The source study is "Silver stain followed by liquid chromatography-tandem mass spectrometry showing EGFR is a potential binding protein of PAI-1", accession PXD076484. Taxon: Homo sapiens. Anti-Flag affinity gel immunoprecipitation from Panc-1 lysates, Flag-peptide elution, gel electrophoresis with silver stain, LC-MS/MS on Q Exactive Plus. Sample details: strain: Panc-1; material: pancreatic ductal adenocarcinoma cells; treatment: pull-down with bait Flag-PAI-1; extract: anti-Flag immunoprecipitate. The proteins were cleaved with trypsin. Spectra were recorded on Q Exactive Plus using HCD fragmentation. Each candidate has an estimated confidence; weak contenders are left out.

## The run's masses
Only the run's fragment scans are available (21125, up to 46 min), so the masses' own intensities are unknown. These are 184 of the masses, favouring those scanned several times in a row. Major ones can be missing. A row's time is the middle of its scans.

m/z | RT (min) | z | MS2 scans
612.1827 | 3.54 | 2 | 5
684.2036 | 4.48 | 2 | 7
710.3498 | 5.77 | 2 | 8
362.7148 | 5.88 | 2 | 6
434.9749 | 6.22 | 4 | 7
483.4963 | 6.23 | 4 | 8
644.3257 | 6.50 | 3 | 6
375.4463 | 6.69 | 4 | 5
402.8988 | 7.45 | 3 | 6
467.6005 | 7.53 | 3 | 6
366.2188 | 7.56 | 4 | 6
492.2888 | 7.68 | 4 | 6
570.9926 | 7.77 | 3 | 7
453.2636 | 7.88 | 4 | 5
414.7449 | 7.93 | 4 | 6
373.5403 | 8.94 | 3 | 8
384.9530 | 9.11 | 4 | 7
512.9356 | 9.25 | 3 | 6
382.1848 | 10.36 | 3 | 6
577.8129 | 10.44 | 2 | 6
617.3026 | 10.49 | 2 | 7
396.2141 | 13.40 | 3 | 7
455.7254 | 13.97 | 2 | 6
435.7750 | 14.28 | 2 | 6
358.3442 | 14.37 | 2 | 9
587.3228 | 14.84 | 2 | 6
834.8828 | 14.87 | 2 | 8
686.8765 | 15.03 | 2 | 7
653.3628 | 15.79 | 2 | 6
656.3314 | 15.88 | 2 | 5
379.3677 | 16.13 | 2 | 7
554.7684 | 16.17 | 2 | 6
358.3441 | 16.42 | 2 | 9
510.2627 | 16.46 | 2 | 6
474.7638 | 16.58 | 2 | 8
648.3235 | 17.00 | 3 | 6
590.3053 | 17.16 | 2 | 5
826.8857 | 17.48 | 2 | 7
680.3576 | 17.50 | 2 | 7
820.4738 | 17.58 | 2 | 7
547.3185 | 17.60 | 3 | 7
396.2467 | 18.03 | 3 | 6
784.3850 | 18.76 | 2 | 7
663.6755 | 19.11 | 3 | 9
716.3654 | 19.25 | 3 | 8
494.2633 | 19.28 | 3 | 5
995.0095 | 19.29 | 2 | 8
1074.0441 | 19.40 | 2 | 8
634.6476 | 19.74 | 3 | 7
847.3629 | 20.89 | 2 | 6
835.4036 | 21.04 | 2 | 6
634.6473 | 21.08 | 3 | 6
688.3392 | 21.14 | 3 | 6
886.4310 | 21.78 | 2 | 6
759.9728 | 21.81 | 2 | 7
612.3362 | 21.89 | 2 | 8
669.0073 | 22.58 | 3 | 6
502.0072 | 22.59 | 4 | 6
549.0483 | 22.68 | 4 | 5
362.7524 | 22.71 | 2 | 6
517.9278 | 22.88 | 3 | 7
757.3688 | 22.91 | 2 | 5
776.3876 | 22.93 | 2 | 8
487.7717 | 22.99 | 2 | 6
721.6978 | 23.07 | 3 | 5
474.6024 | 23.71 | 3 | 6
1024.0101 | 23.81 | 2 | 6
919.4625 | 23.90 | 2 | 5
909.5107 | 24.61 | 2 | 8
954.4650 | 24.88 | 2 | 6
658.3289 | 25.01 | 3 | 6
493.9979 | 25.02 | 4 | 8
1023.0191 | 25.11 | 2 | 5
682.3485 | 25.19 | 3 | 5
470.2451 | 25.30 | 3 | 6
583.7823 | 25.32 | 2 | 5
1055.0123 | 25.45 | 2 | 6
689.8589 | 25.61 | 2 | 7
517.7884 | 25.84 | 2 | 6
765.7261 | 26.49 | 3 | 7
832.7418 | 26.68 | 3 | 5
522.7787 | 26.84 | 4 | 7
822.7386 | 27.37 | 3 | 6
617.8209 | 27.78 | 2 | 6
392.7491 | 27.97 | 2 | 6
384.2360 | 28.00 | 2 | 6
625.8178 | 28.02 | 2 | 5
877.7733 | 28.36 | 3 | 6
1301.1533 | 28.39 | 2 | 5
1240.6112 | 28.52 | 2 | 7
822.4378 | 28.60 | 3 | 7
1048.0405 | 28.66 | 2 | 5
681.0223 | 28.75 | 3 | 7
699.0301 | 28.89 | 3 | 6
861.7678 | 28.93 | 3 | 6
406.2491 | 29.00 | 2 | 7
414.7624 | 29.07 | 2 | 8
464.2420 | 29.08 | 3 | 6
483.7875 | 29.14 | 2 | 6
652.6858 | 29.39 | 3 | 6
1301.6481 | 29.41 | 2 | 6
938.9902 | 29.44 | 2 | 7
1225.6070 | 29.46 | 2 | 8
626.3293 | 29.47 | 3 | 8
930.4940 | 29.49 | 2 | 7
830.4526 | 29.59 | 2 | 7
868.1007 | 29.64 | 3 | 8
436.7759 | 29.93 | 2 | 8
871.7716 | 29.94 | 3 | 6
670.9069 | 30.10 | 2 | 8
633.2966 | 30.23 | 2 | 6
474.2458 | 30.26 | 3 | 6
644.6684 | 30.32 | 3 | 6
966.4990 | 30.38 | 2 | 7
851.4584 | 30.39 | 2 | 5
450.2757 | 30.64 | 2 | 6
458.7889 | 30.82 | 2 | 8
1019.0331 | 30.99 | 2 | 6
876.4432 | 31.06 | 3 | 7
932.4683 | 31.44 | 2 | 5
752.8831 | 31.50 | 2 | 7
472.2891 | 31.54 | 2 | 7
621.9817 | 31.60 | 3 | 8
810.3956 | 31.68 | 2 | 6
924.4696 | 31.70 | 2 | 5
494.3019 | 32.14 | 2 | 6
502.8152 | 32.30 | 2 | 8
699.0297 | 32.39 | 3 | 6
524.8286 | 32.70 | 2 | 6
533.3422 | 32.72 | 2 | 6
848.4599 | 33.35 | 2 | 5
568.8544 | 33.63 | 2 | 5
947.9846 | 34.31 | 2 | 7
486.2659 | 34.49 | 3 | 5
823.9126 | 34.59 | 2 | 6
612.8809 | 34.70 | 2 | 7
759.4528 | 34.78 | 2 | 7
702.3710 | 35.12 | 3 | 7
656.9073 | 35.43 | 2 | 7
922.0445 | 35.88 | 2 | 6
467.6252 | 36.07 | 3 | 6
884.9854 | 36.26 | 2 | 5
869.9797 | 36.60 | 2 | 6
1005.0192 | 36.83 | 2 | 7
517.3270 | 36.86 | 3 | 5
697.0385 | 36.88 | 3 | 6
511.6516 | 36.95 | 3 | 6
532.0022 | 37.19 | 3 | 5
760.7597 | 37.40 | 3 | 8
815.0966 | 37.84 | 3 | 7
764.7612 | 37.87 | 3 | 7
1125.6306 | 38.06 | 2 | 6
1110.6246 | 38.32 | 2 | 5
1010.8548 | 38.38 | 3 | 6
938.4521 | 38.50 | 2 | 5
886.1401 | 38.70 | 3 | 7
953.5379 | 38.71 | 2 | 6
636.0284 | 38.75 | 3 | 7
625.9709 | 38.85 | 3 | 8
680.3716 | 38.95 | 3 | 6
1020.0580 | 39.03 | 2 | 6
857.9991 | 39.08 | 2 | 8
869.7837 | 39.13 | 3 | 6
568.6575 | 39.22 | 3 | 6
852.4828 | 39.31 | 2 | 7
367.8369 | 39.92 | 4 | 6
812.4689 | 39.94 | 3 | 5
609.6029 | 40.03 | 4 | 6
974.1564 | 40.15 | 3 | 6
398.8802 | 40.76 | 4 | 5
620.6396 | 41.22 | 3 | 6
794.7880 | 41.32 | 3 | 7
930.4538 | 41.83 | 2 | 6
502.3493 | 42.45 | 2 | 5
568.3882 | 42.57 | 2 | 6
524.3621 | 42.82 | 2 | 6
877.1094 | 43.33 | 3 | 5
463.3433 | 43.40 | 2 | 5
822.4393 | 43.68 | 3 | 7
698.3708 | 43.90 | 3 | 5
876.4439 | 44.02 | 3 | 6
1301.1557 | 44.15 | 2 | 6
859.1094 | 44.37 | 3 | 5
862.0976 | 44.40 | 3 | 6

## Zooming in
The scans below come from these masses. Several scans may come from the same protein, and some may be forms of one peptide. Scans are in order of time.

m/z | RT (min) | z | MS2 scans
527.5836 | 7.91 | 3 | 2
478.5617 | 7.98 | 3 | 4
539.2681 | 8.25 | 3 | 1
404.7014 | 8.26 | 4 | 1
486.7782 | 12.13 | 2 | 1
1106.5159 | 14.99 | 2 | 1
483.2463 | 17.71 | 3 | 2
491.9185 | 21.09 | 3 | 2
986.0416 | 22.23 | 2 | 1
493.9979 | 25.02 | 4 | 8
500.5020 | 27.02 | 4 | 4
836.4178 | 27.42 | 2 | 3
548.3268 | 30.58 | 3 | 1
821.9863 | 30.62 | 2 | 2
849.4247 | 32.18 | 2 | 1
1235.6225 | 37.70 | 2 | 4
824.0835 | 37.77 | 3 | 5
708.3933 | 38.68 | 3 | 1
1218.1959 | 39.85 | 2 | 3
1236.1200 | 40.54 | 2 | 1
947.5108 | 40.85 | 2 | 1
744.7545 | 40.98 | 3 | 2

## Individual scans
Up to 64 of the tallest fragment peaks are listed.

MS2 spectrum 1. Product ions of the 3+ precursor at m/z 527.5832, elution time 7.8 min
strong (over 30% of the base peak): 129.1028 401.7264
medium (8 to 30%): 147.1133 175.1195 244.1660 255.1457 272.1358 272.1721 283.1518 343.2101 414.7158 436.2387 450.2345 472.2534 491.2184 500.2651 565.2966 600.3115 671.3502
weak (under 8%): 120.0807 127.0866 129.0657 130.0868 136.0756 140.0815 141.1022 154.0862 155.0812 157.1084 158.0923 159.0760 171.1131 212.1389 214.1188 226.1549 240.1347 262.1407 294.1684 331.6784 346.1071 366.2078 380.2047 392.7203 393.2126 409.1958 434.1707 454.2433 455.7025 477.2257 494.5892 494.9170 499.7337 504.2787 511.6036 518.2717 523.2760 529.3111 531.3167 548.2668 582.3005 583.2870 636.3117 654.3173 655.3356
Assignment: RDHRPPC[+47.9847]AQEAPR
Estimated confidence: fairly high
Source protein: Sequestosome-1 (SQSTM1, Q13501)
Peak assignments: {"y1": 175.1195, "y2": 272.1721, "y3": 343.2101, "y4": 472.2534, "y5": 600.3115, "y6": 671.3502, "b2": 272.1358, "b3": 409.1958, "b4": 565.2966, "b4^2": 283.1518, "b5^2": 331.6784, "b6^2": 380.2047, "b7^2": 455.7025, "b8^2": 491.2184, "y1-18": 157.1084, "y1-17": 158.0923, "y2-17": 255.1457, "y4-18": 454.2433, "y5-18": 582.3005, "y5-17": 583.2870, "y6-17": 654.3173, "b4-17": 548.2668, "internal-PPC[+47.9847]": 346.1071}

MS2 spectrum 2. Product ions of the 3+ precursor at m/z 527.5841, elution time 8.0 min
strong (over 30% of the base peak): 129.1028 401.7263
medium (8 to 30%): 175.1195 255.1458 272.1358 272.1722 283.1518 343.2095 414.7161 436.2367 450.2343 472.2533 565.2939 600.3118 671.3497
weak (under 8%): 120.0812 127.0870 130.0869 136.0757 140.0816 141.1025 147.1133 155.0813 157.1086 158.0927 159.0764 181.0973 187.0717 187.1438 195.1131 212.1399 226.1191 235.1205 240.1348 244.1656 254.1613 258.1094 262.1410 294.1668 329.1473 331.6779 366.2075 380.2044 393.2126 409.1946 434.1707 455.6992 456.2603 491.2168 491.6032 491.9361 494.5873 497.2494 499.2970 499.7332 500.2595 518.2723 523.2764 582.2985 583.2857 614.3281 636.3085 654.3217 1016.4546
The same precursor as scan 1 and at about the same time. Recurring here: that scan's b7^2, b8^2, y1, y2, y3, y4, y5 and y6.
Assignment: RDHRPPC[+47.9847]AQEAPR
Estimated confidence: fairly high
Source protein: Sequestosome-1 (SQSTM1, Q13501)
Peak assignments: {"y1": 175.1195, "y2": 272.1722, "y3": 343.2095, "y4": 472.2533, "y5": 600.3118, "y6": 671.3497, "y9": 1016.4546, "b2": 272.1358, "b3": 409.1946, "b4": 565.2939, "b4^2": 283.1518, "b5^2": 331.6779, "b6^2": 380.2044, "b7^2": 455.6992, "b8^2": 491.2168, "y1-18": 157.1086, "y1-17": 158.0927, "y2-18": 254.1613, "y2-17": 255.1458, "y5-18": 582.2985, "y5-17": 583.2857, "y6-17": 654.3217, "internal-PP": 195.1131, "internal-QE": 258.1094, "internal-HR": 294.1668, "internal-AQE": 329.1473}

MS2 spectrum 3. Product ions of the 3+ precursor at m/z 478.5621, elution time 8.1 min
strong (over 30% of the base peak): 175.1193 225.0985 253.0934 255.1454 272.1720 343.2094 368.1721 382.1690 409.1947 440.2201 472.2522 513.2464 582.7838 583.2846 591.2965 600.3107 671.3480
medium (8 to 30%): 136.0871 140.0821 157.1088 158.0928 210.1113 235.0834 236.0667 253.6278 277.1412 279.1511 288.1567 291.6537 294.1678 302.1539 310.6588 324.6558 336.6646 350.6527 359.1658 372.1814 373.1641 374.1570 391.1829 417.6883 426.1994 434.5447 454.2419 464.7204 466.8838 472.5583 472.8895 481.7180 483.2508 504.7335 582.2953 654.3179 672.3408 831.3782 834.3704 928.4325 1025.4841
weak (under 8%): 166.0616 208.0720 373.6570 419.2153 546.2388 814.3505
Against scan 1, the neutral mass is about 147.06 Da lighter. Recurring here: that scan's y1, y2, y3, y4, y5 and y6. Moved by the same mass, divided by the ion's charge: scan 1's b7^2 to 382.1690 (b6^2 here), b8^2 to 417.6883 (b7^2 here).
Assignment: DHRPPC[+57.0215]AQEAPR
Estimated confidence: high
Source protein: Sequestosome-1 (SQSTM1, Q13501)
Peak assignments: {"y1": 175.1193, "y2": 272.1720, "y3": 343.2094, "y4": 472.2522, "y5": 600.3107, "y6": 671.3480, "y7": 831.3782, "y8": 928.4325, "y8^2": 464.7204, "y9": 1025.4841, "y9^2": 513.2464, "y10^2": 591.2965, "y11^3": 440.2201, "b2": 253.0934, "b3": 409.1947, "b4^2": 253.6278, "b5^2": 302.1539, "b6^2": 382.1690, "b7": 834.3704, "b7^2": 417.6883, "b8^2": 481.7180, "b9^2": 546.2388, "y1-18": 157.1088, "y1-17": 158.0928, "y2-17": 255.1454, "y4-18": 454.2419, "y5-18": 582.2953, "y5-17": 583.2846, "y5-18^2": 291.6537, "y6-17": 654.3179, "y7-17": 814.3505, "y9-17^2": 504.7335, "y10-17^2": 582.7838, "b2-18": 235.0834, "b3-18": 391.1829, "b6-18^2": 373.1641, "b6-17^2": 373.6570, "a2": 225.0985, "parent-18^3": 472.5583, "parent-17^3": 472.8895, "internal-HR": 294.1678, "internal-QEAP": 426.1994}

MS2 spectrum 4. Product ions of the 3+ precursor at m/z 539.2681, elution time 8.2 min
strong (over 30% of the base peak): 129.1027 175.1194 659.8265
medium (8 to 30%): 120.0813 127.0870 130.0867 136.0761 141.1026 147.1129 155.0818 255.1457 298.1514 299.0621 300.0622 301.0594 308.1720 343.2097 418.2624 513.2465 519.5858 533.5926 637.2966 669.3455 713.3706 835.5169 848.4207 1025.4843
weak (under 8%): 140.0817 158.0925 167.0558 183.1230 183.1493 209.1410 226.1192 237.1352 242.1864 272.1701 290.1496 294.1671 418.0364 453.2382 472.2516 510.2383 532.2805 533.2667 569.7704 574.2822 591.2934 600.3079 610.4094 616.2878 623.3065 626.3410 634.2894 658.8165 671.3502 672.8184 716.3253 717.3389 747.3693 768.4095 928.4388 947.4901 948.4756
Relative to scan 2, the neutral mass is about 35.05 Da heavier. The peaks in common include scan 2's y1, y2, y3, y4, y5 and y6.
Assignment: [+26.0157]-RDHRPPC[+57.0215]AQEAPR
Estimated confidence: medium
Source protein: Sequestosome-1 (SQSTM1, Q13501), if the peptide is right
Peak assignments: {"y1": 175.1194, "y2": 272.1701, "y3": 343.2097, "y4": 472.2516, "y5": 600.3079, "y6": 671.3502, "y8": 928.4388, "y9": 1025.4843, "y9^2": 513.2465, "y10^2": 591.2934, "y11^2": 659.8265, "y12^2": 717.3389, "b1": 183.1230, "b2": 298.1514, "b10^2": 637.2966, "b11^2": 672.8184, "y1-17": 158.0925, "y2-17": 255.1457, "b4-17": 574.2822, "parent-18^3": 533.2667, "parent-17^3": 533.5926}

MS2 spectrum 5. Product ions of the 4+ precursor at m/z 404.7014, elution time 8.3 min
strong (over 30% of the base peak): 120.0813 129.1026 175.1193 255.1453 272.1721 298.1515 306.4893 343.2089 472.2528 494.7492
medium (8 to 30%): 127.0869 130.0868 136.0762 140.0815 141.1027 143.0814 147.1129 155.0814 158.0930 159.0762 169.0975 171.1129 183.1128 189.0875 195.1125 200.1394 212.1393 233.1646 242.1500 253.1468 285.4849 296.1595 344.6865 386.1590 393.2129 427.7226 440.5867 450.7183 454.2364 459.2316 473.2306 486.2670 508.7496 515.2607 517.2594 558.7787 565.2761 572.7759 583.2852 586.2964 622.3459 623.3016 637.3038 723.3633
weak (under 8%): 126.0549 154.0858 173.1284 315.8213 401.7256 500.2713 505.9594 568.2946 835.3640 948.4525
Relative to scan 2, the neutral mass is about 35.05 Da heavier. The peaks in common include scan 2's y1, y2, y3 and y4. Shifted by that mass, divided by the ion's charge: that scan's b7^2 to 473.2306, b8^2 to 508.7496.
Assignment: [+26.0157]-RDHRPPC[+57.0215]AQEAPR
Estimated confidence: fairly high
Source protein: Sequestosome-1 (SQSTM1, Q13501)
Peak assignments: {"y1": 175.1193, "y2": 272.1721, "y3": 343.2089, "y4": 472.2528, "b2": 298.1515, "b4^2": 296.1595, "b5^2": 344.6865, "b6^2": 393.2129, "b7^2": 473.2306, "b7^3": 315.8213, "b8^2": 508.7496, "b9^2": 572.7759, "b10^2": 637.3038, "y1-17": 158.0930, "y2-17": 255.1453, "y5-17": 583.2852}

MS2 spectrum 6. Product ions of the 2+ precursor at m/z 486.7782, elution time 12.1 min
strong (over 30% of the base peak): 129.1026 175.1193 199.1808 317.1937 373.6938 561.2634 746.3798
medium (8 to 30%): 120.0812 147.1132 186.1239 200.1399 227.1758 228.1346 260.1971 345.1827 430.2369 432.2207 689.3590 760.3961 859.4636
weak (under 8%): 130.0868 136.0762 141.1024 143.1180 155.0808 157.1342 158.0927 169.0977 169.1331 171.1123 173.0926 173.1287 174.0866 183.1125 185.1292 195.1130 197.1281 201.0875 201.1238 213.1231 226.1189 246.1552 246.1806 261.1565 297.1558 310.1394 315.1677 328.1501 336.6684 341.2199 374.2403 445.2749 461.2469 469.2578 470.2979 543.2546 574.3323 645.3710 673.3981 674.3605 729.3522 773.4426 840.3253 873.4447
Assignment: LLGKEDAAR
Estimated confidence: high
Source protein: Sequestosome-1 (SQSTM1, Q13501)
Peak assignments: {"y1": 175.1193, "y2": 246.1552, "y3": 317.1937, "y4": 432.2207, "y5": 561.2634, "y6": 689.3590, "y6^2": 345.1827, "y7": 746.3798, "y7^2": 373.6938, "y8": 859.4636, "y8^2": 430.2369, "b2": 227.1758, "y1-17": 158.0927, "y5-18": 543.2546, "y6-17^2": 336.6684, "y7-17": 729.3522, "a2": 199.1808, "internal-LG-28": 143.1180, "internal-LG": 171.1123, "internal-GK": 186.1239, "internal-GKE-18": 297.1558, "internal-GKE": 315.1677}

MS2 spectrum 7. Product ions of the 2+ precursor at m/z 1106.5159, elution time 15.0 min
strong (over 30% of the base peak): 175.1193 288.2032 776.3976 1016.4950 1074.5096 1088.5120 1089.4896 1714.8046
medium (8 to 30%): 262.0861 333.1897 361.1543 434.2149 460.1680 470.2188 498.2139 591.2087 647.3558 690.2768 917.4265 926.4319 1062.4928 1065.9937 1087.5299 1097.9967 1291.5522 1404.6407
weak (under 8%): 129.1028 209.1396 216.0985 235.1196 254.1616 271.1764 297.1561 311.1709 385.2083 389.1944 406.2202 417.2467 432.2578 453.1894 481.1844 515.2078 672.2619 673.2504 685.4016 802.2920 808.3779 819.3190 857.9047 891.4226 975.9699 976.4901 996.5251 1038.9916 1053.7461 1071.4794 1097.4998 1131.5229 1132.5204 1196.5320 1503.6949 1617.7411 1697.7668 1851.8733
Assignment: NM[+15.9949]VHPNVIC[+57.0215]DGC[+57.0215]NGPVVGTR
Estimated confidence: fairly high
Source protein: Sequestosome-1 (SQSTM1, Q13501)
Peak assignments: {"y1": 175.1193, "y3": 333.1897, "y4": 432.2578, "y7": 685.4016, "y10": 1016.4950, "y11": 1131.5229, "y12": 1291.5522, "y13": 1404.6407, "y14": 1503.6949, "y15": 1617.7411, "y16": 1714.8046, "y16^2": 857.9047, "y17": 1851.8733, "y17^2": 926.4319, "y18^2": 975.9699, "b2": 262.0861, "b3": 361.1543, "b4": 498.2139, "b7": 808.3779, "b10": 1196.5320, "y16-17": 1697.7668, "y17-18^2": 917.4265, "b3-64": 297.1561, "b4-64": 434.2149, "b4-17": 481.1844, "b10-64": 1132.5204, "a4": 470.2188, "parent-64^2": 1074.5096, "parent-18^2": 1097.4998, "parent-17^2": 1097.9967, "internal-PNV": 311.1709}

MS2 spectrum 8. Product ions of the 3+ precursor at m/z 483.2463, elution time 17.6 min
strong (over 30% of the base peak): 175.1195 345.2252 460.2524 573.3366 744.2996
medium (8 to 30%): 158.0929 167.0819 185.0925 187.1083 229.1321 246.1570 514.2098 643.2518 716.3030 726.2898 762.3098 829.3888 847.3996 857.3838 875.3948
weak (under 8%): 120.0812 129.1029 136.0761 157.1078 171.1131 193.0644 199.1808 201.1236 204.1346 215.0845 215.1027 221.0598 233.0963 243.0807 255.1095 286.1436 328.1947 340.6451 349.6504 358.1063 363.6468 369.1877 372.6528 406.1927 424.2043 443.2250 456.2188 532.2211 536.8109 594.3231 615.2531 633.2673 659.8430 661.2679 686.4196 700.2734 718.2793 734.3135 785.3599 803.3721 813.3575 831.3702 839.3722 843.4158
Assignment: EMDRETLIDVAR
Estimated confidence: high
Source protein: T-complex protein 1 subunit zeta (CCT6A, P40227)
Peak assignments: {"y1": 175.1195, "y2": 246.1570, "y3": 345.2252, "y4": 460.2524, "y5": 573.3366, "y6": 686.4196, "y9^2": 536.8109, "y10^2": 594.3231, "y11^2": 659.8430, "b4": 532.2211, "b5": 661.2679, "b6": 762.3098, "b7": 875.3948, "y1-18": 157.1078, "y1-17": 158.0929, "y2-17": 229.1321, "y3-17": 328.1947, "y4-17": 443.2250, "b2-18": 243.0807, "b3-18": 358.1063, "b4-18": 514.2098, "b5-18": 643.2518, "b6-18": 744.2996, "b6-18^2": 372.6528, "b7-18": 857.3838, "a2": 233.0963, "a5": 633.2673, "a6": 734.3135, "a7": 847.3996, "internal-VA": 171.1131, "internal-DV-28": 187.1083, "internal-DV": 215.1027}

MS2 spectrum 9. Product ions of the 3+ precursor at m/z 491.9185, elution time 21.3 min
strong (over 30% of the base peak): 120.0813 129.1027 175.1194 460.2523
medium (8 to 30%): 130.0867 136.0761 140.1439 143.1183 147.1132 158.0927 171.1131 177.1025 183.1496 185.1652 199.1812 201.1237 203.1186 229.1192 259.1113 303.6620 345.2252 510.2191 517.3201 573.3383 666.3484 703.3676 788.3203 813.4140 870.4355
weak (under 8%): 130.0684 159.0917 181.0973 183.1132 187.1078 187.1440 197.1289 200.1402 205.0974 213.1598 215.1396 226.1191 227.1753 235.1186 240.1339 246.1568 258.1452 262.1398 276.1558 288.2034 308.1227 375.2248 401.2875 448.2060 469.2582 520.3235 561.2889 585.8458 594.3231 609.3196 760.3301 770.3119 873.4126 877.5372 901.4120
Compared with scan 8, this peptide measures about 26.02 Da heavier. The peaks in common include scan 8's y1, y2, y3, y4, y5 and y10^2. Shifted by that mass: that scan's b6 to 788.3203, b7 to 901.4120.
Assignment: [+26.0157]-EMDRETLIDVAR
Estimated confidence: fairly high
Source protein: T-complex protein 1 subunit zeta (CCT6A, P40227)
Peak assignments: {"y1": 175.1194, "y2": 246.1568, "y3": 345.2252, "y4": 460.2523, "y5": 573.3383, "y10^2": 594.3231, "b6": 788.3203, "b7": 901.4120, "y1-17": 158.0927, "b6-18": 770.3119, "a2": 259.1113, "a6": 760.3301, "a7": 873.4126}

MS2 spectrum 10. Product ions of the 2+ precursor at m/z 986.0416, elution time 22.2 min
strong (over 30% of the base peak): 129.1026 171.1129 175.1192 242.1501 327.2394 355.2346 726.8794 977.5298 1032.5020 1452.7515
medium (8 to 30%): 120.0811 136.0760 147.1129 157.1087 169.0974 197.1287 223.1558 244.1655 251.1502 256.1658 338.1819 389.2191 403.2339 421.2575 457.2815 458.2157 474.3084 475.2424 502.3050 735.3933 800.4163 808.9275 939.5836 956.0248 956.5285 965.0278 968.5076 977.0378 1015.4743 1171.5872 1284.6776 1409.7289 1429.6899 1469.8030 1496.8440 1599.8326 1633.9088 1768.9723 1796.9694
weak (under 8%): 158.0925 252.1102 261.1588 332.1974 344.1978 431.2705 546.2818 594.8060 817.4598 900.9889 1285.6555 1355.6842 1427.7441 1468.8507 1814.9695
Assignment: VAALFPALRPGGFQAHYR
Estimated confidence: high
Source protein: Sequestosome-1 (SQSTM1, Q13501)
Peak assignments: {"y1": 175.1192, "y2": 338.1819, "y3": 475.2424, "y4": 546.2818, "y9": 1032.5020, "y10^2": 594.8060, "y13^2": 735.3933, "y14^2": 808.9275, "y16^2": 900.9889, "b2": 171.1129, "b3": 242.1501, "b4": 355.2346, "b5": 502.3050, "b9": 939.5836, "b15": 1496.8440, "b16": 1633.9088, "b16^2": 817.4598, "b17": 1796.9694, "y1-18": 157.1087, "y1-17": 158.0925, "y3-17": 458.2157, "y9-17": 1015.4743, "y10-17": 1171.5872, "y13-17": 1452.7515, "y13-17^2": 726.8794, "y14-17": 1599.8326, "y14-17^2": 800.4163, "a4": 327.2394, "a5": 474.3084, "a15": 1468.8507, "a17": 1768.9723, "parent-18^2": 977.0378, "parent-17^2": 977.5298, "internal-PA": 169.0974, "internal-AAL": 256.1658, "internal-LF": 261.1588, "internal-ALF": 332.1974, "internal-AALF": 403.2339, "F immonium": 120.0811, "Y immonium": 136.0760}

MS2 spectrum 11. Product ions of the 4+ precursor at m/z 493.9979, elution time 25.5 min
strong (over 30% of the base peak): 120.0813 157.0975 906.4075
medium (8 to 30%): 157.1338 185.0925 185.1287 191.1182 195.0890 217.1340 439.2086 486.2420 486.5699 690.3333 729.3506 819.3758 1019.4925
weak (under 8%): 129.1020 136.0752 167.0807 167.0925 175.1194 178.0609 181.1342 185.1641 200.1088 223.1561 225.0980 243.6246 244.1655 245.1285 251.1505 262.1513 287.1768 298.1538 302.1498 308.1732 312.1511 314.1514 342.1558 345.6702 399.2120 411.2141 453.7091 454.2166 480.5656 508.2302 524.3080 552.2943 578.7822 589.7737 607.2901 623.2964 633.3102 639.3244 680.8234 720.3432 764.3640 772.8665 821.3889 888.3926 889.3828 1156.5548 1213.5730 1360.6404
Assignment: LAFPSPFGHLSEGFSHSR
Estimated confidence: high
Source protein: Sequestosome-1 (SQSTM1, Q13501)
Peak assignments: {"y1": 175.1194, "y2": 262.1513, "y3": 399.2120, "y3^2": 200.1088, "y4": 486.2420, "y4^2": 243.6246, "y5": 633.3102, "y6": 690.3333, "y6^2": 345.6702, "y7": 819.3758, "y8": 906.4075, "y8^2": 453.7091, "y9": 1019.4925, "y10": 1156.5548, "y10^2": 578.7822, "y11": 1213.5730, "y11^2": 607.2901, "y12": 1360.6404, "y12^2": 680.8234, "y12^3": 454.2166, "y13^2": 729.3506, "y13^3": 486.5699, "y14^2": 772.8665, "y15^2": 821.3889, "b2": 185.1287, "y8-18": 888.3926, "y8-17": 889.3828, "y13-18^2": 720.3432, "a2": 157.1338, "internal-PS-28": 157.0975, "internal-PS-18": 167.0807, "internal-GH-28": 167.0925, "internal-PS": 185.0925, "internal-GH": 195.0890, "internal-FP-28": 217.1340, "internal-HL-28": 223.1561, "internal-SH": 225.0980, "internal-FP": 245.1285, "internal-HL": 251.1505, "internal-PFG": 302.1498, "internal-GHL": 308.1732, "internal-FGH": 342.1558, "internal-PFGH": 439.2086, "internal-PFGHL": 552.2943, "internal-PSPFGH": 623.2964, "internal-PFGHLS": 639.3244, "F immonium": 120.0813}

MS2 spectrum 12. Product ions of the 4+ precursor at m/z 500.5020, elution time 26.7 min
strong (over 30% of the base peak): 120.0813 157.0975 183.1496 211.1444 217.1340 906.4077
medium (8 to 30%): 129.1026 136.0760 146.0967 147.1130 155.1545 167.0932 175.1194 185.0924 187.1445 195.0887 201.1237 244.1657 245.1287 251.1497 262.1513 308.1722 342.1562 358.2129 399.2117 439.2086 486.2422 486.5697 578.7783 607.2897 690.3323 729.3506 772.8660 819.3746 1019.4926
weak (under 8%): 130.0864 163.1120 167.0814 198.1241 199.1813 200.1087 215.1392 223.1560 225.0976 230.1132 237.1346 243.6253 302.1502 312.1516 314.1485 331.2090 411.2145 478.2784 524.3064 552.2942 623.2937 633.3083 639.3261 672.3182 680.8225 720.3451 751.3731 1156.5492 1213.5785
Compared with scan 11, the neutral mass is about 26.02 Da heavier. Shared peaks include scan 11's y10, y10^2, y11, y11^2, y12^2, y13^2, y13^3 and y14^2. Moved by the same mass: scan 11's b2 to 211.1444.
Assignment: [+26.0157]-LAFPSPFGHLSEGFSHSR
Estimated confidence: medium
Source protein: Sequestosome-1 (SQSTM1, Q13501), if the peptide is right
Peak assignments: {"y1": 175.1194, "y2": 262.1513, "y3": 399.2117, "y3^2": 200.1087, "y4": 486.2422, "y4^2": 243.6253, "y5": 633.3083, "y6": 690.3323, "y7": 819.3746, "y8": 906.4077, "y9": 1019.4926, "y10": 1156.5492, "y10^2": 578.7783, "y11": 1213.5785, "y11^2": 607.2897, "y12^2": 680.8225, "y13^2": 729.3506, "y13^3": 486.5697, "y14^2": 772.8660, "b2": 211.1444, "b3": 358.2129, "y6-18": 672.3182, "y13-18^2": 720.3451, "a2": 183.1496, "internal-PS-28": 157.0975, "internal-PS-18": 167.0814, "internal-GH-28": 167.0932, "internal-PS": 185.0924, "internal-GH": 195.0887, "internal-LS": 201.1237, "internal-FP-28": 217.1340, "internal-HL-28": 223.1560, "internal-SH": 225.0976, "internal-FP": 245.1287, "internal-HL": 251.1497, "internal-PFG": 302.1502, "internal-GHL": 308.1722, "internal-FGH": 342.1562, "internal-PFGH": 439.2086, "internal-PFGHL": 552.2942, "internal-PSPFGH": 623.2937, "internal-PFGHLS": 639.3261, "F immonium": 120.0813}

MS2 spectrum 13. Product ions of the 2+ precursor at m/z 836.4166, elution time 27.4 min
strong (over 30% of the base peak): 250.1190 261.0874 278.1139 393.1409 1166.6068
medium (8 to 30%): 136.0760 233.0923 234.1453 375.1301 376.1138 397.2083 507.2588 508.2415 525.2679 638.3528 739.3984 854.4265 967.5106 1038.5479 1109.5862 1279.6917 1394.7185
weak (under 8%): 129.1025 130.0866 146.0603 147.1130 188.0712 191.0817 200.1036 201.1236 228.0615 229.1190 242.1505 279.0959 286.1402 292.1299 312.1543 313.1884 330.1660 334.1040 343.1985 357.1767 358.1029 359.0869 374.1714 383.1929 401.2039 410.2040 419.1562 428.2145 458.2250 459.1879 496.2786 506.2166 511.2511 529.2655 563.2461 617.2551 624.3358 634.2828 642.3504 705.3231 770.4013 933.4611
Assignment: NYDIGAALDTIQYSK
Estimated confidence: high
Source protein: Sequestosome-1 (SQSTM1, Q13501)
Peak assignments: {"y1": 147.1130, "y2": 234.1453, "y3": 397.2083, "y4": 525.2679, "y5": 638.3528, "y6": 739.3984, "y7": 854.4265, "y8": 967.5106, "y9": 1038.5479, "y10": 1109.5862, "y11": 1166.6068, "y12": 1279.6917, "y13": 1394.7185, "b2": 278.1139, "b3": 393.1409, "b5": 563.2461, "b6": 634.2828, "b7": 705.3231, "y1-18": 129.1025, "y1-17": 130.0866, "y4-18": 507.2588, "y4-17": 508.2415, "b2-17": 261.0874, "b3-18": 375.1301, "b3-17": 376.1138, "b6-17": 617.2551, "a2": 250.1190, "internal-GAA": 200.1036, "internal-DI-28": 201.1236, "internal-DI": 229.1190, "internal-IQ": 242.1505, "internal-YD": 279.0959, "internal-DIG": 286.1402, "internal-QY": 292.1299, "internal-LDT-18": 312.1543, "internal-IGAA": 313.1884, "internal-LDT": 330.1660, "internal-TIQ": 343.1985, "internal-DIGA": 357.1767, "internal-ALDT": 401.2039, "internal-DTIQ": 458.2250, "Y immonium": 136.0760}

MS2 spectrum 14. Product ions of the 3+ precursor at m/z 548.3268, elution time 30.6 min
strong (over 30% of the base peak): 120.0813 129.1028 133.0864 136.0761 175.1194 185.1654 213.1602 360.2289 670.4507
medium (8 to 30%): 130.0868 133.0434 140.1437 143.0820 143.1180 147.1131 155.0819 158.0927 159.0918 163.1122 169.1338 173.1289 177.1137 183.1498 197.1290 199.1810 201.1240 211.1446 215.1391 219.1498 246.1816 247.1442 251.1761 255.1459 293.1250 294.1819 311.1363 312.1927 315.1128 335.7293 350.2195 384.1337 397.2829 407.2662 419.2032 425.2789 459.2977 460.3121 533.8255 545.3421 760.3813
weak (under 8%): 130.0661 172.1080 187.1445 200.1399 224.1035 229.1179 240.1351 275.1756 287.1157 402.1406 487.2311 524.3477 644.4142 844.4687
Assignment: IVFVPGC[+57.0215]SIPLTIVK
Estimated confidence: high
Source protein: Arginine--tRNA ligase, cytoplasmic (RARS1, P54136)
Peak assignments: {"y1": 147.1131, "y2": 246.1816, "y4": 460.3121, "y6": 670.4507, "y6^2": 335.7293, "b2": 213.1602, "b3": 360.2289, "b4": 459.2977, "y1-18": 129.1028, "y1-17": 130.0868, "a2": 185.1654, "internal-PLT-18": 294.1819, "internal-PLT": 312.1927, "internal-PGC[+57.0215]": 315.1128, "internal-IPLT": 425.2789, "internal-PLTIV": 524.3477, "F immonium": 120.0813, "C(cam) immonium": 133.0434}

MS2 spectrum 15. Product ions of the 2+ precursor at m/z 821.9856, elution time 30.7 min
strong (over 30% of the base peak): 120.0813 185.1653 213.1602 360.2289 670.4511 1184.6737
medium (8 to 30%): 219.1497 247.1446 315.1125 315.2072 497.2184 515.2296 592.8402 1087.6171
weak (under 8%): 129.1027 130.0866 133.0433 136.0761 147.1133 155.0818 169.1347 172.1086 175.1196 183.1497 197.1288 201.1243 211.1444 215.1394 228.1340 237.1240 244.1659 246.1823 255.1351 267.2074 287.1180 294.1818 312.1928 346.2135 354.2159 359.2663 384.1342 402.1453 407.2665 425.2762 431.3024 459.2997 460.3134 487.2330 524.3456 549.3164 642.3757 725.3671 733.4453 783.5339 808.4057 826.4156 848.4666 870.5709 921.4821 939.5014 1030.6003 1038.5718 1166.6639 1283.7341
Same neutral mass as scan 14, in a different charge state and at about the same time. The peaks in common include scan 14's b2, b3, b4, y1, y2, y4 and y6.
Assignment: IVFVPGC[+57.0215]SIPLTIVK
Estimated confidence: high
Source protein: Arginine--tRNA ligase, cytoplasmic (RARS1, P54136)
Peak assignments: {"y1": 147.1133, "y2": 246.1823, "y3": 359.2663, "y4": 460.3134, "y6": 670.4511, "y7": 783.5339, "y8": 870.5709, "y9": 1030.6003, "y10": 1087.6171, "y11": 1184.6737, "y11^2": 592.8402, "y12": 1283.7341, "y12^2": 642.3757, "b2": 213.1602, "b3": 360.2289, "b4": 459.2997, "y1-18": 129.1027, "y1-17": 130.0866, "y11-18": 1166.6639, "a2": 185.1653, "a4": 431.3024, "internal-PG": 155.0818, "internal-VP-28": 169.1347, "internal-IP-28": 183.1497, "internal-VP": 197.1288, "internal-SI": 201.1243, "internal-IP": 211.1444, "internal-LT": 215.1394, "internal-VF-28": 219.1497, "internal-VF": 247.1446, "internal-PLT-18": 294.1818, "internal-PLT": 312.1928, "internal-PGC[+57.0215]": 315.1125, "internal-VFV": 346.2135, "internal-PGC[+57.0215]S": 402.1453, "internal-IPLT": 425.2762, "internal-PGC[+57.0215]SI": 515.2296, "internal-PLTIV": 524.3456, "F immonium": 120.0813, "C(cam) immonium": 133.0433}

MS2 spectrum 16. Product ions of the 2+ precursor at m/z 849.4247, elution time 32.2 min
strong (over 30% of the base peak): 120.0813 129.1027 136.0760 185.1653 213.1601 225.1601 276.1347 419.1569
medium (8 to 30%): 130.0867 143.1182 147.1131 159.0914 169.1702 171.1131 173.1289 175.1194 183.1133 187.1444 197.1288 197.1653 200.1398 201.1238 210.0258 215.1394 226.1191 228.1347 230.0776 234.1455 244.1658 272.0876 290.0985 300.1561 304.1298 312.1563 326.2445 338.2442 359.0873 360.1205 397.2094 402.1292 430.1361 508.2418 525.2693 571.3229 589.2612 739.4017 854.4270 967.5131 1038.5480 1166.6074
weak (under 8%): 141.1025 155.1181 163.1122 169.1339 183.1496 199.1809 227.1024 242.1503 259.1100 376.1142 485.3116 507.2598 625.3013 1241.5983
Against scan 13, this peptide measures about 26.02 Da heavier. Recurring here: scan 13's y2, y3, y4, y6, y7, y8, y9 and y11. Moved by the same mass: that scan's b2 to 304.1298, b3 to 419.1569, b5 to 589.2612.
Assignment: [+26.0157]-NYDIGAALDTIQYSK
Estimated confidence: fairly high
Source protein: Sequestosome-1 (SQSTM1, Q13501)
Peak assignments: {"y1": 147.1131, "y2": 234.1455, "y3": 397.2094, "y4": 525.2693, "y6": 739.4017, "y7": 854.4270, "y8": 967.5131, "y9": 1038.5480, "y11": 1166.6074, "b2": 304.1298, "b3": 419.1569, "b5": 589.2612, "y1-18": 129.1027, "y1-17": 130.0867, "y4-18": 507.2598, "y4-17": 508.2418, "b3-17": 402.1292, "a2": 276.1347, "internal-IGA": 242.1503, "internal-ALD": 300.1561, "Y immonium": 136.0760}

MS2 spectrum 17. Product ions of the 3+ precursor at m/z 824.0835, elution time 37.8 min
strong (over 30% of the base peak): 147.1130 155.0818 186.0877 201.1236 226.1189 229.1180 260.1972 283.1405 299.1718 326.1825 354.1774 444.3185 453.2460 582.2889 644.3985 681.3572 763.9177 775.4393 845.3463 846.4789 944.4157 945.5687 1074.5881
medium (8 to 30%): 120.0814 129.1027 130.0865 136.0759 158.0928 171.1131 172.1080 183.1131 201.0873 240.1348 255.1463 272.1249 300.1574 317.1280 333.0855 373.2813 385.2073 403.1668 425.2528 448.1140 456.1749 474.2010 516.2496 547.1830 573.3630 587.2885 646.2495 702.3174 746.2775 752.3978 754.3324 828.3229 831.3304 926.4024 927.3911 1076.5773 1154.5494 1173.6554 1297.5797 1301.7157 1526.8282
Assignment: NAIDDGC[+57.0215]VVPGAGAVEVAMAEALIK
Estimated confidence: high
Source protein: T-complex protein 1 subunit zeta (CCT6A, P40227)
Peak assignments: {"y1": 147.1130, "y2": 260.1972, "y3": 373.2813, "y4": 444.3185, "y5": 573.3630, "y6": 644.3985, "y7": 775.4393, "y8": 846.4789, "y10": 1074.5881, "y11": 1173.6554, "y13": 1301.7157, "y16": 1526.8282, "y16^2": 763.9177, "b2": 186.0877, "b3": 299.1718, "b7": 746.2775, "b8": 845.3463, "b9": 944.4157, "b14": 1297.5797, "y1-18": 129.1027, "y1-17": 130.0865, "b8-17": 828.3229, "b9-18": 926.4024, "b9-17": 927.3911, "a2": 158.0928, "internal-PG": 155.0818, "internal-AV": 171.1131, "internal-AE": 201.0873, "internal-ID-28": 201.1236, "internal-PGA": 226.1189, "internal-ID": 229.1180, "internal-AEA": 272.1249, "internal-PGAG": 283.1405, "internal-AID": 300.1574, "internal-GC[+57.0215]V": 317.1280, "internal-DGC[+57.0215]": 333.0855, "internal-PGAGA": 354.1774, "internal-AEAL": 385.2073, "internal-AMAE": 403.1668, "internal-DDGC[+57.0215]": 448.1140, "internal-PGAGAV": 453.2460}

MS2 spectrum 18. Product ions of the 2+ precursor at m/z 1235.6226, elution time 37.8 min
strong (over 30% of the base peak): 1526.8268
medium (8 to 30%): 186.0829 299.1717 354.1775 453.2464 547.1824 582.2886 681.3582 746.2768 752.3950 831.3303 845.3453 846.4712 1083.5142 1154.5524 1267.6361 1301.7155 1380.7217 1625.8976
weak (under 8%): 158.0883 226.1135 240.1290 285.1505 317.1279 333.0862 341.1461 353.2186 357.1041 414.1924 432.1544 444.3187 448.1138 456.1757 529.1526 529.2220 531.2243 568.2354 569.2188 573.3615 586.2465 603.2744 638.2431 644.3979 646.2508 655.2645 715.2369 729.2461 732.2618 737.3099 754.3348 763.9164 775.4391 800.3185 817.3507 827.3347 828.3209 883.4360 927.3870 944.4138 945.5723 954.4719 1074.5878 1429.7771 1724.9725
Same neutral mass as scan 17, in a different charge state and at about the same time. Recurring here: scan 17's y5, y6, y7, y8, y10, y13, y16 and y16^2.
Assignment: NAIDDGC[+57.0215]VVPGAGAVEVAMAEALIK
Estimated confidence: high
Source protein: T-complex protein 1 subunit zeta (CCT6A, P40227)
Peak assignments: {"y4": 444.3187, "y5": 573.3615, "y6": 644.3979, "y7": 775.4391, "y8": 846.4712, "y10": 1074.5878, "y13": 1301.7155, "y15": 1429.7771, "y16": 1526.8268, "y16^2": 763.9164, "y17": 1625.8976, "y18": 1724.9725, "b3": 299.1717, "b5": 529.2220, "b6": 586.2465, "b7": 746.2768, "b8": 845.3453, "b9": 944.4138, "b6-18": 568.2354, "b6-17": 569.2188, "b7-17": 729.2461, "b8-18": 827.3347, "b8-17": 828.3209, "b9-17": 927.3870, "a8": 817.3507, "internal-GC[+57.0215]V": 317.1279, "internal-DGC[+57.0215]": 333.0862, "internal-VVPG": 353.2186, "internal-PGAGA": 354.1775, "internal-DGC[+57.0215]V": 432.1544, "internal-DDGC[+57.0215]": 448.1138, "internal-PGAGAV": 453.2464}

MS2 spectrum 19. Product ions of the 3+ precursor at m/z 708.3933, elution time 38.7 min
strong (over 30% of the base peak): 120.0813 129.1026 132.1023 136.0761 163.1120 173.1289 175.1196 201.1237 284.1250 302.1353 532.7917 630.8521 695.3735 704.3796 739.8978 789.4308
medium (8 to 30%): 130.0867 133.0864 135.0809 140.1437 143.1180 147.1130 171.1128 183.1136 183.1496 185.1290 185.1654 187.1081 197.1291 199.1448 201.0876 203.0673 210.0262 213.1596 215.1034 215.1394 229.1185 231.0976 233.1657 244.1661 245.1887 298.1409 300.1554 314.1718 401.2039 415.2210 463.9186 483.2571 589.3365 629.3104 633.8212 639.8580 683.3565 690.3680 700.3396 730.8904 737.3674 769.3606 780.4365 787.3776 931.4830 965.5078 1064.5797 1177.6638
Assignment: TKVHAELADVLTEAVVDSIL
Estimated confidence: fairly high
Source protein: T-complex protein 1 subunit zeta (CCT6A, P40227)
Peak assignments: {"y1": 132.1023, "y2": 245.1887, "b9": 965.5078, "b9^2": 483.2571, "b10": 1064.5797, "b10^2": 532.7917, "b11": 1177.6638, "b11^2": 589.3365, "b12^2": 639.8580, "b13^2": 704.3796, "b14^2": 739.8978, "b15^2": 789.4308, "b12-18^2": 630.8521, "b13-18^2": 695.3735, "b14-18^2": 730.8904, "b18-17^2": 931.4830, "internal-TEA-18": 284.1250, "internal-LAD": 300.1554, "internal-TEA": 302.1353, "internal-AEL": 314.1718, "internal-TEAV": 401.2039, "internal-LTEA": 415.2210}

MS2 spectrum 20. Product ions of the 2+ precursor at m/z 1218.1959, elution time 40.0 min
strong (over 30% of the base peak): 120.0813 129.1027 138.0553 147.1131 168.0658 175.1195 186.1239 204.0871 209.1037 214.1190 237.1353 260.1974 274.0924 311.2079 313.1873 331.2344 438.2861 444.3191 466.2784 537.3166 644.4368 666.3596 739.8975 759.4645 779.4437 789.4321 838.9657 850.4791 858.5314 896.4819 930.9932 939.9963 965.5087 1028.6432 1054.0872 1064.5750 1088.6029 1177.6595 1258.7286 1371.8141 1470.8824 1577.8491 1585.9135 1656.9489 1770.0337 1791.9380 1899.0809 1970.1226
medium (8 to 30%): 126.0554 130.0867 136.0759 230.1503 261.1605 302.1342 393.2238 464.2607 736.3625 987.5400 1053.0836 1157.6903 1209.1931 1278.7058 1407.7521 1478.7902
Relative to scan 19, this peptide measures about 312.22 Da heavier. Shared peaks include scan 19's b9, b10, b11, b14^2 and b15^2. Moved by the same mass: scan 19's y1 to 444.3191 (y4 here).
Assignment: TKVHAELADVLTEAVVDSILAIK
Estimated confidence: high
Source protein: T-complex protein 1 subunit zeta (CCT6A, P40227)
Peak assignments: {"y1": 147.1131, "y2": 260.1974, "y3": 331.2344, "y4": 444.3191, "y6": 644.4368, "y7": 759.4645, "y8": 858.5314, "y10": 1028.6432, "y11": 1157.6903, "y12": 1258.7286, "y13": 1371.8141, "y14": 1470.8824, "y15": 1585.9135, "y16": 1656.9489, "y17": 1770.0337, "y18": 1899.0809, "y19": 1970.1226, "y20^2": 1054.0872, "b2": 230.1503, "b4": 466.2784, "b5": 537.3166, "b6": 666.3596, "b7": 779.4437, "b8": 850.4791, "b9": 965.5087, "b10": 1064.5750, "b11": 1177.6595, "b12": 1278.7058, "b13": 1407.7521, "b14": 1478.7902, "b14^2": 739.8975, "b15": 1577.8491, "b15^2": 789.4321, "b16^2": 838.9657, "b17^2": 896.4819, "b18^2": 939.9963, "b20^2": 1053.0836, "b21^2": 1088.6029, "y1-18": 129.1027, "y1-17": 130.0867, "b3-18": 311.2079, "b18-18^2": 930.9932, "b19-18^2": 987.5400, "a4": 438.2861, "parent-18^2": 1209.1931, "internal-HA": 209.1037, "internal-VH": 237.1353, "internal-TEA": 302.1342}

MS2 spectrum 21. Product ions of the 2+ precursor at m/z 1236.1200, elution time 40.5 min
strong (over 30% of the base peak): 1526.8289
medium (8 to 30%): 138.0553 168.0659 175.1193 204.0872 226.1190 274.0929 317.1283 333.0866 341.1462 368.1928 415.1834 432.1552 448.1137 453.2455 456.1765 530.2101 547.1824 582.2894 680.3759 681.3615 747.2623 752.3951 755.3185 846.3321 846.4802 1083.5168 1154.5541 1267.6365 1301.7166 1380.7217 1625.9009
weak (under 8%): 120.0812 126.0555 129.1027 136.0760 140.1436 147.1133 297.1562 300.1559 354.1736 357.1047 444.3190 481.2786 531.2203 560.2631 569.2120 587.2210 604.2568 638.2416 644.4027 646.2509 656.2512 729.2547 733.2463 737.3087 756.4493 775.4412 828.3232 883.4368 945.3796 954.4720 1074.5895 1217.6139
Against scan 18, this peptide measures about 0.99 Da heavier. Shared peaks include that scan's y4, y6, y7, y8, y10, y13, y16 and y17. Shifted by that mass: scan 18's b5 to 530.2101, b7 to 747.2623, b8 to 846.3321.
Assignment: N[+0.9840]AIDDGC[+57.0215]VVPGAGAVEVAMAEALIK
Estimated confidence: fairly high
Source protein: T-complex protein 1 subunit zeta (CCT6A, P40227)
Peak assignments: {"y1": 147.1133, "y4": 444.3190, "y6": 644.4027, "y7": 775.4412, "y8": 846.4802, "y10": 1074.5895, "y13": 1301.7166, "y16": 1526.8289, "y17": 1625.9009, "b3": 300.1559, "b4": 415.1834, "b5": 530.2101, "b7": 747.2623, "b8": 846.3321, "y1-18": 129.1027, "b7-18": 729.2547, "b8-18": 828.3232, "internal-PGA": 226.1190, "internal-GC[+57.0215]V": 317.1283, "internal-DGC[+57.0215]": 333.0866, "internal-DGC[+57.0215]V": 432.1552, "internal-DDGC[+57.0215]": 448.1137, "internal-PGAGAV": 453.2455}

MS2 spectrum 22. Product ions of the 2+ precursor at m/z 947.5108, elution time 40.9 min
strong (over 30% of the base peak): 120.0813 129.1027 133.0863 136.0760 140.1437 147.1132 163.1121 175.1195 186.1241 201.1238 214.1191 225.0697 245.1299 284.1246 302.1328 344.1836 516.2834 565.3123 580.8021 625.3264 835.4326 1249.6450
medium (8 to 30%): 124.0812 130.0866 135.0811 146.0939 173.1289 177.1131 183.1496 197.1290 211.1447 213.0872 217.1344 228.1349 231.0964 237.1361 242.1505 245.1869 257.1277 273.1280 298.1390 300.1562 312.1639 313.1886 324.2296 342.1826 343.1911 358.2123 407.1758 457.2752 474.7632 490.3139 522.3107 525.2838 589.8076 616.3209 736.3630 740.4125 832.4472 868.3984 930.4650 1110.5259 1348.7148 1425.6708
Relative to scan 19, the neutral mass is about 229.15 Da lighter. The peaks in common include scan 19's y2. Shifted by that mass, divided by the ion's charge: scan 19's b9 to 736.3630 (b7 here), b10 to 835.4326 (b8 here), b11^2 to 474.7632 (b9^2 here), b12^2 to 525.2838 (b10^2 here), b13^2 to 589.8076 (b11^2 here).
Assignment: VHAELADVLTEAVVDSIL
Estimated confidence: high
Source protein: T-complex protein 1 subunit zeta (CCT6A, P40227)
Peak assignments: {"y2": 245.1869, "b2": 237.1361, "b7": 736.3630, "b8": 835.4326, "b9^2": 474.7632, "b10^2": 525.2838, "b11^2": 589.8076, "b12": 1249.6450, "b12^2": 625.3264, "b13": 1348.7148, "b10-18^2": 516.2834, "b11-18^2": 580.8021, "b12-18^2": 616.3209, "internal-TEA-18": 284.1246, "internal-LAD": 300.1562, "internal-TEA": 302.1328, "internal-LTE": 344.1836}

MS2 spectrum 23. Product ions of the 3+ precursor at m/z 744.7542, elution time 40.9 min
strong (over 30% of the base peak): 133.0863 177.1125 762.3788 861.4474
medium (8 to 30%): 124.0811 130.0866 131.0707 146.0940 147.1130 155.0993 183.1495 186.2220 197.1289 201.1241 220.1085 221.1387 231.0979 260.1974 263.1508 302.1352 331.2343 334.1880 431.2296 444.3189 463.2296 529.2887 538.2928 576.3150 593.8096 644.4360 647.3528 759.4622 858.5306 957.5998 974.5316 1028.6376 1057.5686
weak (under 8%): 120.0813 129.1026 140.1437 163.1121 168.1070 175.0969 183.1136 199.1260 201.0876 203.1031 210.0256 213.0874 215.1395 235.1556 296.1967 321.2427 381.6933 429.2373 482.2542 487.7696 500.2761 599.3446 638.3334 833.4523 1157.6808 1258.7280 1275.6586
Against scan 20, this peptide measures about 203.14 Da lighter. Recurring here: that scan's y3, y4, y6, y7, y8, y10, y11 and y12. Shifted by that mass: scan 20's b5 to 334.1880 (b3 here), b6 to 463.2296 (b4 here), b7 to 576.3150 (b5 here), b8 to 647.3528 (b6 here), b9 to 762.3788 (b7 here).
Assignment: [+26.0157]-VHAELADVLTEAVVDSILAIK
Estimated confidence: medium
Source protein: T-complex protein 1 subunit zeta (CCT6A, P40227), if the peptide is right
Peak assignments: {"y1": 147.1130, "y2": 260.1974, "y3": 331.2343, "y4": 444.3189, "y6": 644.4360, "y7": 759.4622, "y8": 858.5306, "y9": 957.5998, "y10": 1028.6376, "y11": 1157.6808, "y12": 1258.7280, "b2": 263.1508, "b3": 334.1880, "b4": 463.2296, "b5": 576.3150, "b6": 647.3528, "b7": 762.3788, "b7^2": 381.6933, "b8": 861.4474, "b8^2": 431.2296, "b9": 974.5316, "b9^2": 487.7696, "b10^2": 538.2928, "b12": 1275.6586, "b12^2": 638.3334, "y1-18": 129.1026, "y1-17": 130.0866, "b10-18": 1057.5686, "b10-18^2": 529.2887, "b11-18^2": 593.8096, "a2": 235.1556, "a8": 833.4523, "internal-SI-18": 183.1136, "internal-LT-18": 197.1289, "internal-AE": 201.0876, "internal-SI": 201.1241, "internal-TE-28": 203.1031, "internal-TE-18": 213.0874, "internal-LT": 215.1395, "internal-TE": 231.0979, "internal-TEA": 302.1352, "internal-DVLT": 429.2373}

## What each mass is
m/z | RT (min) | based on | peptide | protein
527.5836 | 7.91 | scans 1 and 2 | RDHRPPC[+47.9847]AQEAPR | SQSTM1
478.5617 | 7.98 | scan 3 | DHRPPC[+57.0215]AQEAPR | SQSTM1
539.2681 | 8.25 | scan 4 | [+26.0157]-RDHRPPC[+57.0215]AQEAPR (uncertain) | SQSTM1, if the peptide is right
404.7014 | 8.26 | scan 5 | [+26.0157]-RDHRPPC[+57.0215]AQEAPR | SQSTM1
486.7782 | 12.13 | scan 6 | LLGKEDAAR | SQSTM1
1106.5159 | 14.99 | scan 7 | NM[+15.9949]VHPNVIC[+57.0215]DGC[+57.0215]NGPVVGTR | SQSTM1
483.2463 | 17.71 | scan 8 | EMDRETLIDVAR | CCT6A
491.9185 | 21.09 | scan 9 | [+26.0157]-EMDRETLIDVAR | CCT6A
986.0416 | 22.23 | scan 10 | VAALFPALRPGGFQAHYR | SQSTM1
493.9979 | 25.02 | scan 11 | LAFPSPFGHLSEGFSHSR | SQSTM1
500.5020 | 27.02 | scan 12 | [+26.0157]-LAFPSPFGHLSEGFSHSR (uncertain) | SQSTM1, if the peptide is right
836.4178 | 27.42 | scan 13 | NYDIGAALDTIQYSK | SQSTM1
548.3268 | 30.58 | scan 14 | IVFVPGC[+57.0215]SIPLTIVK | RARS1
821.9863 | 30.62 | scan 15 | IVFVPGC[+57.0215]SIPLTIVK | RARS1
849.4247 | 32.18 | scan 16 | [+26.0157]-NYDIGAALDTIQYSK | SQSTM1
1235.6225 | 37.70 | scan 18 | NAIDDGC[+57.0215]VVPGAGAVEVAMAEALIK | CCT6A
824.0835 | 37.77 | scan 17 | NAIDDGC[+57.0215]VVPGAGAVEVAMAEALIK | CCT6A
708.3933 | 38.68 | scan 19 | TKVHAELADVLTEAVVDSIL | CCT6A
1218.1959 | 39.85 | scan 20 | TKVHAELADVLTEAVVDSILAIK | CCT6A
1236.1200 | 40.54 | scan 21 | N[+0.9840]AIDDGC[+57.0215]VVPGAGAVEVAMAEALIK | CCT6A
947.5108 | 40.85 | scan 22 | VHAELADVLTEAVVDSIL | CCT6A
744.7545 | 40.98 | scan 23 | [+26.0157]-VHAELADVLTEAVVDSILAIK (uncertain) | CCT6A, if the peptide is right

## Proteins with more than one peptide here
- Scans 1, 2, 3, 5, 6, 7, 10, 11, 13 and 16: 7 peptides of Sequestosome-1 (SQSTM1, Q13501). These scans cover residues 10-18, 51-68, 107-139, 166-183 and 421-435 of its 440 residues. Scans 4 and 12 may belong here too.
- Scans 8, 9, 17, 18, 19, 20, 21 and 22: 5 peptides of T-complex protein 1 subunit zeta (CCT6A, P40227). These scans cover residues 142-153, 158-180 and 400-424 of its 531 residues. Scan 23 may belong here too.